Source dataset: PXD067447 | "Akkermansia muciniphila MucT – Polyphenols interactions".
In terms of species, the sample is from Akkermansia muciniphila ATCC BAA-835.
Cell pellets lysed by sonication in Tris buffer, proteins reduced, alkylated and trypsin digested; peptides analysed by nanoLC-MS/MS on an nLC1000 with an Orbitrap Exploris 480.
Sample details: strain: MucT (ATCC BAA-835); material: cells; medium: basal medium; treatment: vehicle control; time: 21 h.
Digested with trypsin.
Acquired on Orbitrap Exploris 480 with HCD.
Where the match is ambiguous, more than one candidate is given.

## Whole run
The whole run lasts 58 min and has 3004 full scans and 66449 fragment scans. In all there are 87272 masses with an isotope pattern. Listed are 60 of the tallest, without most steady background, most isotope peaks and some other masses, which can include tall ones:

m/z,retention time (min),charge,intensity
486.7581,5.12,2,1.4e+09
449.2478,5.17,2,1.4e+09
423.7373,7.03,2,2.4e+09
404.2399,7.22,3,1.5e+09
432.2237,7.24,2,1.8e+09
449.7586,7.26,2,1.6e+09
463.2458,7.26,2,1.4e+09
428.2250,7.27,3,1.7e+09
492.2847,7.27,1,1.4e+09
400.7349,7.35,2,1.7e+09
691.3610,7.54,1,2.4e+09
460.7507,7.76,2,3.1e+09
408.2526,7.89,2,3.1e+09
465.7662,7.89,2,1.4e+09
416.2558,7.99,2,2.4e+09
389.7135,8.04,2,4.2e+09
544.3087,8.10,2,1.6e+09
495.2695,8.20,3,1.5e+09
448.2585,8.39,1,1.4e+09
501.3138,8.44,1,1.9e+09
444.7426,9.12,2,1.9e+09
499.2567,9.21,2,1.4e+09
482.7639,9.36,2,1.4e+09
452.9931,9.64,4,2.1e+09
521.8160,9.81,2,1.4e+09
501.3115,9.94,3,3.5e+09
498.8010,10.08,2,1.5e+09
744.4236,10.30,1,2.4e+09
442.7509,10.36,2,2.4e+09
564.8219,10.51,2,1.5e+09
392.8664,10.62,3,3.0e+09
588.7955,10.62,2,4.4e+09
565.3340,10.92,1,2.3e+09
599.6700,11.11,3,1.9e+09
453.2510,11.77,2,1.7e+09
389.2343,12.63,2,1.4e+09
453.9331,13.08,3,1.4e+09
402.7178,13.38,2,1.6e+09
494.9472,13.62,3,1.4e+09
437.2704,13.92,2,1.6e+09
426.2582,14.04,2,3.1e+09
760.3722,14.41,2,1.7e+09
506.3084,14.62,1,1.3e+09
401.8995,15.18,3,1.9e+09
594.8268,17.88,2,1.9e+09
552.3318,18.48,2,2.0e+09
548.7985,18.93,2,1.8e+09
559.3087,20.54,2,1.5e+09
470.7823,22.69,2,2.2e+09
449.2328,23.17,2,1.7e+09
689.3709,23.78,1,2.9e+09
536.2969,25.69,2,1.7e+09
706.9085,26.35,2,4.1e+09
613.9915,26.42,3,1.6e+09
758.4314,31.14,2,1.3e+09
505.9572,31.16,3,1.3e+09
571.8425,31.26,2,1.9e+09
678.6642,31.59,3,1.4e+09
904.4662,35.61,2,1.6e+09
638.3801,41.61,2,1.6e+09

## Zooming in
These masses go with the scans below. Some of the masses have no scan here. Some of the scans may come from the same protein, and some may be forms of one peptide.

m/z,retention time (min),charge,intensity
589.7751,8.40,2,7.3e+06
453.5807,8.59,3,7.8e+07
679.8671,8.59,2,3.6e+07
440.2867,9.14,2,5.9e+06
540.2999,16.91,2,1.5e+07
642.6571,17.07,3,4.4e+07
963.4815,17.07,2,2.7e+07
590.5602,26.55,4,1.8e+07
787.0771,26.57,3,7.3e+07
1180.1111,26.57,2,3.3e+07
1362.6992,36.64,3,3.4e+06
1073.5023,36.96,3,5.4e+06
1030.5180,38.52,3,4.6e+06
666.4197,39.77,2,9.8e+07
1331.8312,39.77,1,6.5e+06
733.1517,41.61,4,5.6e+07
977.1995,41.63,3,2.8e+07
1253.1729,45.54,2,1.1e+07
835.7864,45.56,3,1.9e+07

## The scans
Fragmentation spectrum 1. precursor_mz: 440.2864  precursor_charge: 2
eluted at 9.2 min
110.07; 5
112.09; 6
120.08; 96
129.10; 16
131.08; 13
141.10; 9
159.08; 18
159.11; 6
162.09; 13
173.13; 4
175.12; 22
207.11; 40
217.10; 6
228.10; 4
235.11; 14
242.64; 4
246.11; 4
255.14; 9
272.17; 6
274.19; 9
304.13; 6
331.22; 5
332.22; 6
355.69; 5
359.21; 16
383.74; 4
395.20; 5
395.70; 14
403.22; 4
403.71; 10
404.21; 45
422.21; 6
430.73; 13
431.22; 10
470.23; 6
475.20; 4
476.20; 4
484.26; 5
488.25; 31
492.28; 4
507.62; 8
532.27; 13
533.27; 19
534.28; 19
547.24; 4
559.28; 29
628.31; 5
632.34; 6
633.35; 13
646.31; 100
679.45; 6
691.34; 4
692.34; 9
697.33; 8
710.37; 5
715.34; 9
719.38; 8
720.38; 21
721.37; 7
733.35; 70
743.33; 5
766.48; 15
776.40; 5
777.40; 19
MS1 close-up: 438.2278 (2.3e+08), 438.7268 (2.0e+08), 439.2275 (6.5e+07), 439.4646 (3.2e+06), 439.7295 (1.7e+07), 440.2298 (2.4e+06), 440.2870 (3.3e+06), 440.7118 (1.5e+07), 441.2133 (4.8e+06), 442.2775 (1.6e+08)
Candidate sequences: {"ISYKLKK": "90%"}
Peak labels:
129.10 y1-H2O
766.48 y6
679.45 y5
173.13 a2
492.28 b4
383.74 y6++
Probably mixed in: FSSAESPR (2+, m/z 440.71): y1 175.12, b2 235.11, y2 272.17, y3 359.21, y4 488.25, y5 559.28, y6 646.31, y7 733.35

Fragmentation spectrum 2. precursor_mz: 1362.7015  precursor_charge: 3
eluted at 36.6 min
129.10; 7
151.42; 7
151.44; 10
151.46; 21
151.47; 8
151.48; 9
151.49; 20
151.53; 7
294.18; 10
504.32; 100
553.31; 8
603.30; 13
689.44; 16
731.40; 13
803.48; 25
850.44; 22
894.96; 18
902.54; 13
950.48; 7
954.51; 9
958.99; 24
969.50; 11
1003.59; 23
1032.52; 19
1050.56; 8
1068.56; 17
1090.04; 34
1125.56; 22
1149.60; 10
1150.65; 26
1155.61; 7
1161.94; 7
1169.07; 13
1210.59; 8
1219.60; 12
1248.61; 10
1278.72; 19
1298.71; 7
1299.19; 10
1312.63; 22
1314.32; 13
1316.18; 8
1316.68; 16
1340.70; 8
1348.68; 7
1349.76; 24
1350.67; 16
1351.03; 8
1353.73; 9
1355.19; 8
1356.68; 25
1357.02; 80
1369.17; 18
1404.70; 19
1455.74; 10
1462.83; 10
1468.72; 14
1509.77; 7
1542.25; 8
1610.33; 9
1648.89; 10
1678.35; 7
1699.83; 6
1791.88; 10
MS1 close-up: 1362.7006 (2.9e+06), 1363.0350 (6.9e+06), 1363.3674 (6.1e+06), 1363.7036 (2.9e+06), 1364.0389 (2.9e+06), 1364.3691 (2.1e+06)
Candidate sequences: {"VSLSTDKHTVSGKDFSVQFDASTGELAQFTVNGKPLFK": "99%"}
Peak labels:
504.32 y4
1357.02 precursor-NH3+++
1090.04 b20++
1150.65 y10
1356.68 precursor-H2O+++
803.48 y7
958.99 b18++
1349.76 y12
1003.59 y9
1312.63 b25++
1125.56 b21++
850.44 b8-H2O
1278.72 y11
1032.52 b19++
1404.70 b27++
894.96 b17++
1369.17 b26++
1068.56 b10
1316.68 y24++ isotope
689.44 y6
1468.72 b28++
603.30 b6
902.54 y8
1169.07 b22++
731.40 b7
1219.60 b23++
969.50 b9
1462.83 y13
1791.88 b34++
294.18 y2
1455.74 b14
1149.60 y21++
1648.89 y15
954.51 y18++
1542.25 b29++
1316.18 y24++
1050.56 b10-H2O
1210.59 b23-H2O++
1340.70 b13
1678.35 y31++
1509.77 y28++
129.10 y1-H2O
950.48 b18-NH3++
1155.61 b11

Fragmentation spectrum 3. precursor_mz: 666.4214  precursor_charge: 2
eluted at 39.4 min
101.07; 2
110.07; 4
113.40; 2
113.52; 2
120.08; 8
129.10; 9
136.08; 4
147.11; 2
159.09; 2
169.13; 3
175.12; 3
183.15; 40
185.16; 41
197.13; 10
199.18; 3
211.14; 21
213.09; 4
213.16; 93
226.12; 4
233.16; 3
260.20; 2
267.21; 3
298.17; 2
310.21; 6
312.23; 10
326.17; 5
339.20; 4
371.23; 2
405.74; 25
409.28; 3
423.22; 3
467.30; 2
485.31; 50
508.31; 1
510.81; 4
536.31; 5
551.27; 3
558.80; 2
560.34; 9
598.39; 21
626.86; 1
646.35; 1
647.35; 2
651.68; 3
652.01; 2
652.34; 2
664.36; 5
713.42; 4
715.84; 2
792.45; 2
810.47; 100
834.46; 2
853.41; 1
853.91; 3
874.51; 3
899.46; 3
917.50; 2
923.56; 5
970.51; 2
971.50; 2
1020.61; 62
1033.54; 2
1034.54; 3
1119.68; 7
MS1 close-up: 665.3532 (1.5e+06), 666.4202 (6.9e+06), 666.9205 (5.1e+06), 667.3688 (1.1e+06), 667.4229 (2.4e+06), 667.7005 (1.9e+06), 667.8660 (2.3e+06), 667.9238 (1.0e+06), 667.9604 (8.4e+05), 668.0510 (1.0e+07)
Candidate sequences: {"IVVPIPDIPQLK": "99%"}
Peak labels:
810.47 y7
213.16 b2
1020.61 y9
485.31 y4
185.16 a2
183.15 internal PI-CO
405.74 y7++
598.39 y5
211.14 internal PI
312.23 b3
197.13 internal VP
129.10 y1-H2O
560.34 y10++
1119.68 y10
310.21 internal VPI
664.36 internal PDIPQL
326.17 internal IPD
923.56 y8
536.31 internal PIPDI
510.81 y9++
226.12 internal PQ
339.20 internal IPQ
713.42 y6
213.09 internal PD
409.28 b4
169.13 internal VP-CO
423.22 internal PIPD
147.11 y1
260.20 y2
101.07 imm(Q)
467.30 y4-H2O
371.23 y3-NH3

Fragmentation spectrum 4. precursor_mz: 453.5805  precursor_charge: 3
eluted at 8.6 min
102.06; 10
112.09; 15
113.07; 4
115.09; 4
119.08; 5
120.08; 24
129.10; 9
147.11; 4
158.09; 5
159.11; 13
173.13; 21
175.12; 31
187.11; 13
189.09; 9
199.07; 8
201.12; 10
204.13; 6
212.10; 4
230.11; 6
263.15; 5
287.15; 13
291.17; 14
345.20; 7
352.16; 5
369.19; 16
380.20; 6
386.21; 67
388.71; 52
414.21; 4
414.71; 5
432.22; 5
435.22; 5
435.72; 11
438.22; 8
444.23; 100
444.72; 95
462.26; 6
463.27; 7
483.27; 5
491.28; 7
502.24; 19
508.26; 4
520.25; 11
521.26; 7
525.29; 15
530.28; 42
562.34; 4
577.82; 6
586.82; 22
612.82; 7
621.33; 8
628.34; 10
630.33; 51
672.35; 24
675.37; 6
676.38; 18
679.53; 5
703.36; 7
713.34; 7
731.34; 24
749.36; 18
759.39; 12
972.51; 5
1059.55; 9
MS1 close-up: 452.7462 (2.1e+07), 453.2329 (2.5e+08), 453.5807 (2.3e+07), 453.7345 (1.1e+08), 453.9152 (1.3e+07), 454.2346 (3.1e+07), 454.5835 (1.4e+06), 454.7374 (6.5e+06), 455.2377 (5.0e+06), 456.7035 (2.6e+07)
Candidate sequences: {"VSLSTDKHTVSGK": "99%"}
Peak labels:
630.33 y12++
530.28 y10++
586.82 y11++
291.17 y3
159.11 a2
187.11 b2
628.34 y6
1059.55 y10
129.10 y1-H2O
621.33 y12-H2O++
491.28 y5
521.26 y10-H2O++
577.82 y11-H2O++
204.13 y2
972.51 y9
147.11 y1

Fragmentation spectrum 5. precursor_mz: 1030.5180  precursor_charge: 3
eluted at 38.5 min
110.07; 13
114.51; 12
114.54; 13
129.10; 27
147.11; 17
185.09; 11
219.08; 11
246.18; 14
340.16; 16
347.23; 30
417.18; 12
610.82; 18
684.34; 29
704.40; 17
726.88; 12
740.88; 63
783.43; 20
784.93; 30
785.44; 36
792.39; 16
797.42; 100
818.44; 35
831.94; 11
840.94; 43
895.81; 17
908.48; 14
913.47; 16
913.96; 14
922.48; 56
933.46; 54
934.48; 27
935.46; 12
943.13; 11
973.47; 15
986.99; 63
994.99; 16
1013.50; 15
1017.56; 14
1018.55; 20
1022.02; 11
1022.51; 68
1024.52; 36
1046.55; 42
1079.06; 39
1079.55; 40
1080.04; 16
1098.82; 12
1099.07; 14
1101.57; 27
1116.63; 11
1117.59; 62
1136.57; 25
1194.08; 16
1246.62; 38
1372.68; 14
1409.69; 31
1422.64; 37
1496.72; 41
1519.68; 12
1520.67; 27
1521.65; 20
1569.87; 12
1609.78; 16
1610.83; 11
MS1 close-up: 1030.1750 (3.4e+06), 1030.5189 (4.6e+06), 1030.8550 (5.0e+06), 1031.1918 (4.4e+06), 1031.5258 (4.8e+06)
Candidate sequences: {"SMAN(+0.98)GLRELKHELLSYEAIDNGNSVTVK": "80%", "other": "20%"}
Peak labels:
797.42 b14++
1022.51 b18++
986.99 b17++
740.88 b13++
1117.59 y11
922.48 b16++
933.46 y9
840.94 b15++
1046.55 y10
1496.72 y14
1079.06 b19++
1246.62 y12
1024.52 precursor-H2O+++
818.44 y8
1409.69 y13
347.23 y3
684.34 b12++
1101.57 b10
129.10 y1-H2O
1136.57 b20++
610.82 b11-H2O++
147.11 y1
704.40 y7
913.47 b16-H2O++
994.99 y18++
973.47 b9
1013.50 b18-H2O++
913.96 b16-NH3++
246.18 y2
110.07 imm(H)
219.08 b2
831.94 b15-H2O++

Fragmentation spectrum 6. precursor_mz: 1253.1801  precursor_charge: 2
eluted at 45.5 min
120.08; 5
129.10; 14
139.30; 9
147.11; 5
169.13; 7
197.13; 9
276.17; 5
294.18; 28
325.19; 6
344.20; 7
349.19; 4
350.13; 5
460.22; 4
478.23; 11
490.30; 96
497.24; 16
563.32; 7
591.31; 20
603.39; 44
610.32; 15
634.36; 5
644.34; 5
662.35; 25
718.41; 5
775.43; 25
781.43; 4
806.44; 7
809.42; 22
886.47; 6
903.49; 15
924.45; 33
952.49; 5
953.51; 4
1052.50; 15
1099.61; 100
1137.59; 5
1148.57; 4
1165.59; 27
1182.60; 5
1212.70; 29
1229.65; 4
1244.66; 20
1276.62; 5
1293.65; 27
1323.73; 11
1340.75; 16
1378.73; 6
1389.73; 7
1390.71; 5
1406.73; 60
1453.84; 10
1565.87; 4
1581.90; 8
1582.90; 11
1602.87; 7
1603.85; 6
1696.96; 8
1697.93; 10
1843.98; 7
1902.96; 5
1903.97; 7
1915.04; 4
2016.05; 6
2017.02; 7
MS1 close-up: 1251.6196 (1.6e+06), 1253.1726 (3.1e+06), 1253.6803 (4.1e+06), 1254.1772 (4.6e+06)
Candidate sequences: {"KGYELAFDQLQLPVQGDLPVFK": "99%"}
Peak labels:
1099.61 y10
490.30 y4
1406.73 b12
603.39 y5
924.45 b8
1212.70 y11
294.18 y2
1165.59 b10
1293.65 b11
775.43 y7
662.35 b6
809.42 b7
1244.66 precursor-NH3++
591.31 b5
1340.75 y12
497.24 internal PVQGD
1052.50 b9
903.49 y8
610.32 internal PVQGDL
129.10 y1-H2O
478.23 b4
1582.90 y14 isotope
1323.73 y12-NH3
1453.84 y13
197.13 internal PV
1581.90 y14
563.32 a5
344.20 internal PVF
1903.97 b17 isotope
1602.87 b14
169.13 internal PV-CO
1843.98 y16
1378.73 a12
2016.05 b18
325.19 internal PVQ
886.47 y8-NH3
1276.62 b11-NH3
147.11 y1
718.41 y6
634.36 a6
350.13 internal GYE
1137.59 a10
120.08 imm(F)
644.34 b6-H2O
1902.96 b17
276.17 y2-H2O
781.43 a7
1148.57 b10-NH3
460.22 b4-H2O
349.19 b3
1915.04 y17

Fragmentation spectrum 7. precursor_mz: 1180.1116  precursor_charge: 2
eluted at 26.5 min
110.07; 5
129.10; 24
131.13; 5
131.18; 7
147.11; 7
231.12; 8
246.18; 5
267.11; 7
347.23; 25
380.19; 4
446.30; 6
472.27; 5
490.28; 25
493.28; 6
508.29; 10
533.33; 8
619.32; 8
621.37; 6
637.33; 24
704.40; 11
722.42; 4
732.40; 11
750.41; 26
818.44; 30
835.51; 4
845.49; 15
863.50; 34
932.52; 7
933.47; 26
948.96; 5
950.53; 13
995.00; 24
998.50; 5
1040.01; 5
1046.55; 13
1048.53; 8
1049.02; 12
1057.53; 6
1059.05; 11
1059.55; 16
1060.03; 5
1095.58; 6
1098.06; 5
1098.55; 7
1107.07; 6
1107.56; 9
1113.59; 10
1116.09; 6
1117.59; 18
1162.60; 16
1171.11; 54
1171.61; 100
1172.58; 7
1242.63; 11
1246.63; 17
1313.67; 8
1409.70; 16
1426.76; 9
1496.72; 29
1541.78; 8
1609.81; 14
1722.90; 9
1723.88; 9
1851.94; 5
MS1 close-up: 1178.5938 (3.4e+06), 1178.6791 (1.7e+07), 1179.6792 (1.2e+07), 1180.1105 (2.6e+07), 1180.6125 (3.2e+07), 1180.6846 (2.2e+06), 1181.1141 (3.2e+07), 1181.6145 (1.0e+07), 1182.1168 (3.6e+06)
Candidate sequences: {"ELKHELLSYEAIDNGNSVTVK": "99%"}
Peak labels:
1171.61 precursor-NH3++
1171.11 precursor-H2O++
863.50 b7
818.44 y8
1496.72 y14
750.41 b6
933.47 y9
490.28 b4-H2O
347.23 y3
129.10 y1-H2O
637.33 b5
995.00 y18++
1117.59 y11
1246.63 y12
1409.70 y13
845.49 b7-H2O
1609.81 y15
1046.55 y10
950.53 b8
1049.02 b19-NH3++
732.40 b6-H2O
1242.63 b10
704.40 y7
1059.05 y19++
1113.59 b9
508.29 b4
1426.76 b12
1722.90 y16
533.33 y5
1048.53 b19-H2O++
619.32 b5-H2O
1313.67 b11
1541.78 b13
932.52 b8-H2O
267.11 internal HE
1098.55 b20-NH3++
147.11 y1
446.30 y4
1095.58 b9-H2O
1057.53 b19++
493.28 internal HELL
110.07 imm(H)
1851.94 y17
998.50 b18-NH3++
948.96 b17-NH3++
1098.06 b20-H2O++
246.18 y2
380.19 internal HEL
722.42 a6
835.51 a7

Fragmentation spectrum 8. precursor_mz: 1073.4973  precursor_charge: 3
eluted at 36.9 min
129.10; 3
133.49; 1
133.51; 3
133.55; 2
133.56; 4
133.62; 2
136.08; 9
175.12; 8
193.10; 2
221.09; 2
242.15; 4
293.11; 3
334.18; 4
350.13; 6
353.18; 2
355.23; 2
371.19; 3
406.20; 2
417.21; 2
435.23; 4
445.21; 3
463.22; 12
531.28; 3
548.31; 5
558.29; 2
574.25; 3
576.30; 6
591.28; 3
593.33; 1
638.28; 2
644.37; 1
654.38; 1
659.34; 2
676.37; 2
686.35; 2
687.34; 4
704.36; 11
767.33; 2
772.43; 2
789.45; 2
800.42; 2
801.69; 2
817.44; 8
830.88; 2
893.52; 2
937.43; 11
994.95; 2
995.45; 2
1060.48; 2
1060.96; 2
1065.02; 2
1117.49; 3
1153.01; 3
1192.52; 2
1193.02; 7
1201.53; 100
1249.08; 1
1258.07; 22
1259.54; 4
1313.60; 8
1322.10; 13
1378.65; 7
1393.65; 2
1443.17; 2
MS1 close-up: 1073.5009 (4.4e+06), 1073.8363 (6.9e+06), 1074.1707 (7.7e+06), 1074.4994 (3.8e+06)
Candidate sequences: {"LGYELQLPANMDNVAYYGRGPEENYADR": "99%"}
Peak labels:
1201.53 y21++
1258.07 y22++
1322.10 y23++
463.22 b4
704.36 b6
937.43 y16++
136.08 imm(Y)
175.12 y1
1313.60 y23-NH3++
817.44 b7
1378.65 y24++
1193.02 y21-NH3++
576.30 b5
350.13 internal GYE
548.31 a5
334.18 b3
687.34 b6-NH3
435.23 a4
242.15 internal LQ
293.11 internal YE
1153.01 y20++
445.21 b4-H2O
1117.49 y19++
371.19 internal ELQ
221.09 internal GY
676.37 a6
353.18 internal ELQ-H2O
995.45 y17++ isotope
686.35 b6-H2O
406.20 internal YEL
789.45 a7
1060.48 y18++
558.29 b5-H2O
1443.17 y25++
800.42 b7-NH3
355.23 internal LQL
638.28 y5
767.33 y6
994.95 y17++
193.10 internal GY-CO
1192.52 y21-H2O++
830.88 y14++
1249.08 y22-H2O++

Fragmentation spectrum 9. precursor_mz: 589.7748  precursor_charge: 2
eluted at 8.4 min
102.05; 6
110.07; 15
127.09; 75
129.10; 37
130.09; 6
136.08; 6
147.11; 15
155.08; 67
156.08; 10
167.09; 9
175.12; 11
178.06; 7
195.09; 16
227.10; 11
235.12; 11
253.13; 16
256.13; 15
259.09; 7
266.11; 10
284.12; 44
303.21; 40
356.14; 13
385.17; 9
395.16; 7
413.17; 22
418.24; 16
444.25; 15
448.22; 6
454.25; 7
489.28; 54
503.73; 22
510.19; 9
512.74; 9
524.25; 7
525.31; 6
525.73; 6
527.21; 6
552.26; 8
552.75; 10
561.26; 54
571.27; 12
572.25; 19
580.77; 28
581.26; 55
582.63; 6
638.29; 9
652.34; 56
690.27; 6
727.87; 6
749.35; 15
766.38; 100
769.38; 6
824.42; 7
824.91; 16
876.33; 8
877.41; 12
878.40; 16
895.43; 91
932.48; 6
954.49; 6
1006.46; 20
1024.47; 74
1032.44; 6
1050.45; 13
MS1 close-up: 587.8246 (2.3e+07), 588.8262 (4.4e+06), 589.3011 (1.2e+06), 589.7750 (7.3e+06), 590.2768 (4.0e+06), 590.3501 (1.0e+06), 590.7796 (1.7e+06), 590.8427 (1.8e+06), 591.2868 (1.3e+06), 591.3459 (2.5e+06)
Candidate sequences: {"GPEENYADRK": "99%"}
Peak labels:
766.38 y6
895.43 y7
127.09 a2
1024.47 y8
155.08 b2
652.34 y5
581.26 precursor-NH3++
561.26 y9++
489.28 y4
284.12 b3
303.21 y2
129.10 y1-H2O
580.77 precursor-H2O++
503.73 y8-H2O++
413.17 b4
1006.46 y8-H2O
878.40 y7-NH3
418.24 y3
147.11 y1
256.13 a3
356.14 internal PEE
877.41 y7-H2O
227.10 internal PE
266.11 b3-H2O
552.75 y9-NH3++
512.74 y8++
385.17 a4
510.19 b5-NH3
876.33 b8
552.26 y9-H2O++
259.09 internal EE
395.16 b4-H2O
1032.44 b9
130.09 y1-NH3
527.21 b5
448.22 y7++
102.05 imm(E)
136.08 imm(Y)
690.27 b6

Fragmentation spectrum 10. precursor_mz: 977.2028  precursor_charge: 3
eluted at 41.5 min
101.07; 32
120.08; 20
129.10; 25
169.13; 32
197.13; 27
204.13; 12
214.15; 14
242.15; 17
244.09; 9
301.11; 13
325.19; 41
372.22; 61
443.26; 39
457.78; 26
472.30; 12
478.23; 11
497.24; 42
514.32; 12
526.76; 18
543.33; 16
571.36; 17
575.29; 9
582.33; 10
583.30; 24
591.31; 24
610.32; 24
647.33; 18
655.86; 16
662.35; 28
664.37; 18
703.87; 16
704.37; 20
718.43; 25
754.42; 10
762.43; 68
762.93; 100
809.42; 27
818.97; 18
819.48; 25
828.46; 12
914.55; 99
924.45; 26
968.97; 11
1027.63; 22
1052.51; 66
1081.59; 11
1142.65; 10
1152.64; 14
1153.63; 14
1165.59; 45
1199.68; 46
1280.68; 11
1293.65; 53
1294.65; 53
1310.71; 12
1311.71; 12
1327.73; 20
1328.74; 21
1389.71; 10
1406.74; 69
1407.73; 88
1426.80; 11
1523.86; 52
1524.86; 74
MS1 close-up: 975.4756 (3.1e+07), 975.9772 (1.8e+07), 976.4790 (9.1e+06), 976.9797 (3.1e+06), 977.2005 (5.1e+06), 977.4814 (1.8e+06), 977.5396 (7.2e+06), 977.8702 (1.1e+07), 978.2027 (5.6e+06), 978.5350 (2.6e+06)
Against scan 6, this peptide measures about 424.24 Da heavier. The peaks in common include that scan's b5, b6, b7, b8, b9, b10, b11 and b12. Moved by the same mass: that scan's y1 to 571.36 (y6 here), y2 to 718.43 (y7 here), y4 to 914.55 (y9 here), y5 to 1027.63 (y10 here), y6 to 1142.65 (y11 here).
Candidate sequences: {"KGYELAFDQLQLPVQGDLPVFKAPAGK": "99%"}
Peak labels:
762.93 y15++ isotope
914.55 y9
1407.73 b12 isotope
1524.86 y15 isotope
1406.74 b12
762.43 y15++
1052.51 b9
372.22 y4
1294.65 b11 isotope
1293.65 b11
1523.86 y15
1199.68 y12
1165.59 b10
497.24 internal PVQGD
325.19 internal PVQ
443.26 y5
169.13 internal PV-CO
101.07 imm(Q)
662.35 b6
197.13 internal PV
809.42 b7
457.78 y9++
924.45 b8
718.43 y7
819.48 y16++ isotope
129.10 y1-H2O
583.30 b10++
610.32 internal PVQGDL
591.31 b5
1027.63 y10
1328.74 y13 isotope
1327.73 y13
704.37 b12++ isotope
120.08 imm(F)
664.37 y13++
647.33 b11++
526.76 b9++
818.97 y16++
242.15 internal QL
571.36 y6
543.33 internal PVFKA
703.87 b12++
655.86 y13-NH3++
214.15 internal QL-CO
301.11 internal QGD
1311.71 y13-NH3 isotope
1310.71 y13-NH3
514.32 y10++
204.13 y2
1426.80 y14
478.23 b4
1389.71 b12-NH3
1142.65 y11
244.09 internal DQ

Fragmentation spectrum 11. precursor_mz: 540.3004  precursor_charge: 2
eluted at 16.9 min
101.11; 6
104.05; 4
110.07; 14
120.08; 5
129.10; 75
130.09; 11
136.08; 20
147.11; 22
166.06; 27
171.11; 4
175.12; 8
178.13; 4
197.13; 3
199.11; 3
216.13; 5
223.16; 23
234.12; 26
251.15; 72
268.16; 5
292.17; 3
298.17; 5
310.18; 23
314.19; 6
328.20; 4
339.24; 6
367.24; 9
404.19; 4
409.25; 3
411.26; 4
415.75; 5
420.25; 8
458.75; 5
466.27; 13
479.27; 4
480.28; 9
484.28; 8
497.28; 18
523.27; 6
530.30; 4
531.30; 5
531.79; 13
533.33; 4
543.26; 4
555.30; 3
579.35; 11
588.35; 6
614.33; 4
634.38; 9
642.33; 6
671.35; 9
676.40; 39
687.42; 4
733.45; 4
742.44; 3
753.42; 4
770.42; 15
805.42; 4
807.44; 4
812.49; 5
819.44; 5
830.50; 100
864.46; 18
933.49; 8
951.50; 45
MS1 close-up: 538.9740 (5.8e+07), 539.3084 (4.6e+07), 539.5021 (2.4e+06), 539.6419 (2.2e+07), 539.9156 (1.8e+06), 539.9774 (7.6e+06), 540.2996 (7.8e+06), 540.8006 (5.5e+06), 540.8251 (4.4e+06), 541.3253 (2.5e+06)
Candidate sequences: {"KSGMPLGVYK": "99%"}
Peak labels:
129.10 y1-H2O
951.50 y9
676.40 y6
310.18 y2
147.11 y1
136.08 imm(Y)
864.46 y8
770.42 b8
531.79 precursor-NH3++
466.27 y4
579.35 y5
130.09 y1-NH3
671.35 b7
367.24 internal PLGV
933.49 b9
101.11 a1
268.16 internal PLG
216.13 b2
531.30 precursor-H2O++
614.33 b6
104.05 imm(M)
807.44 y7
404.19 b4
530.30 internal PLGVY
199.11 b2-NH3
409.25 y3
292.17 y2-H2O
Probably mixed in: LHPVTLSVSK (2+, m/z 540.82): b2 251.15, y4 420.25, y5 533.33, y6 634.38, y7 733.45, y8 830.50

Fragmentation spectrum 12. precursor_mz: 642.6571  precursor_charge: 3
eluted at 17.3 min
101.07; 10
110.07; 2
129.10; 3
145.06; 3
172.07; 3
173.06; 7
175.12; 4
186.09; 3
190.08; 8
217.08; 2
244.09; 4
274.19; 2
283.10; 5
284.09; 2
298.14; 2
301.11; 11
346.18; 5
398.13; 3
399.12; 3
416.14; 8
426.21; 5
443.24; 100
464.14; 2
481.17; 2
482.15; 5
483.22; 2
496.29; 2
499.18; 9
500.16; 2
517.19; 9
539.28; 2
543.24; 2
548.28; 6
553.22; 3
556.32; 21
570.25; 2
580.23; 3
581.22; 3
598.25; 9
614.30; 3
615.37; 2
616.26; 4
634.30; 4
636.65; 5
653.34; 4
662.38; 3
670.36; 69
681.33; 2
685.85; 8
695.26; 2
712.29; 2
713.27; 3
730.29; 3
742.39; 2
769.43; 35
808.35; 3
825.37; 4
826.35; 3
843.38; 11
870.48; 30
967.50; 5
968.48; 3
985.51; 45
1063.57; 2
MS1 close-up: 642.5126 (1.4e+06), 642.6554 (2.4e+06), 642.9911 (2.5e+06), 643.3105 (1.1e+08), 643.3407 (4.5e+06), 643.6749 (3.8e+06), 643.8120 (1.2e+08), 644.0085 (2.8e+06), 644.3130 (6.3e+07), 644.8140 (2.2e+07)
Candidate sequences: {"QAENISGYGDTKTTITAR": "90%"}
Peak labels:
101.07 a1
685.85 y13++
636.65 precursor-H2O+++
175.12 y1
662.38 y6
1063.57 y10
742.39 y14++
Probably mixed in: DGQDTVNLPGNR (2+, m/z 643.31): b2 173.06, b3 301.11, y3 346.18, b4 416.14, y4 443.24, b5 517.19, y5 556.32, b6 616.26, y6 670.36, b7 730.29, y7 769.43, b8 843.38, y8 870.48, y9 985.51

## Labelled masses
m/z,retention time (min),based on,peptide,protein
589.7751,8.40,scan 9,GPEENYADRK,beta-galactosidase (B2UQC2)
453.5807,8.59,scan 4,VSLSTDKHTVSGK,beta-galactosidase (B2UQC2)
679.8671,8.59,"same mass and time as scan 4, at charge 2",VSLSTDKHTVSGK,beta-galactosidase (B2UQC2)
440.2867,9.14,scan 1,ISYKLKK,beta-galactosidase (B2UQC2)
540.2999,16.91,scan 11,KSGMPLGVYK,beta-galactosidase (B2UQC2)
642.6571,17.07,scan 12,QAENISGYGDTKTTITAR,beta-galactosidase (B2UQC2)
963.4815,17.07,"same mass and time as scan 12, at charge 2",QAENISGYGDTKTTITAR,beta-galactosidase (B2UQC2)
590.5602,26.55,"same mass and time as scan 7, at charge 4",ELKHELLSYEAIDNGNSVTVK,beta-galactosidase (B2UQC2)
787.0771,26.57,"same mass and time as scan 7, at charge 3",ELKHELLSYEAIDNGNSVTVK,beta-galactosidase (B2UQC2)
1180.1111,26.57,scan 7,ELKHELLSYEAIDNGNSVTVK,beta-galactosidase (B2UQC2)
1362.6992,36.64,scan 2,VSLSTDKHTVSGKDFSVQFDASTGELAQFTVNGKPLFK,beta-galactosidase (B2UQC2)
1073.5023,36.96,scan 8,LGYELQLPANMDNVAYYGRGPEENYADR,beta-galactosidase (B2UQC2)
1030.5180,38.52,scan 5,SMAN(+0.98)GLRELKHELLSYEAIDNGNSVTVK (uncertain),"beta-galactosidase (B2UQC2), if the peptide is right"
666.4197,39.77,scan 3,IVVPIPDIPQLK,beta-galactosidase (B2UQC2)
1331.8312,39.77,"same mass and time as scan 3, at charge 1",IVVPIPDIPQLK,beta-galactosidase (B2UQC2)
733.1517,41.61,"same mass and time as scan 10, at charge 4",KGYELAFDQLQLPVQGDLPVFKAPAGK,beta-galactosidase (B2UQC2)
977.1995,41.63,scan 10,KGYELAFDQLQLPVQGDLPVFKAPAGK,beta-galactosidase (B2UQC2)
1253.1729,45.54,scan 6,KGYELAFDQLQLPVQGDLPVFK,beta-galactosidase (B2UQC2)
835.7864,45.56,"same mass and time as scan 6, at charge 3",KGYELAFDQLQLPVQGDLPVFK,beta-galactosidase (B2UQC2)

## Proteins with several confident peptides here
- Scans 1, 2, 3, 4, 6, 7, 8, 9, 10, 11 and 12: 11 peptides of beta-galactosidase (Amuc_0824, B2UQC2). These scans cover residues 732-743, 755-761, 768-832, 861-881, 890-907 and 950-987 of its 1264 residues. Scan 5 may belong here too.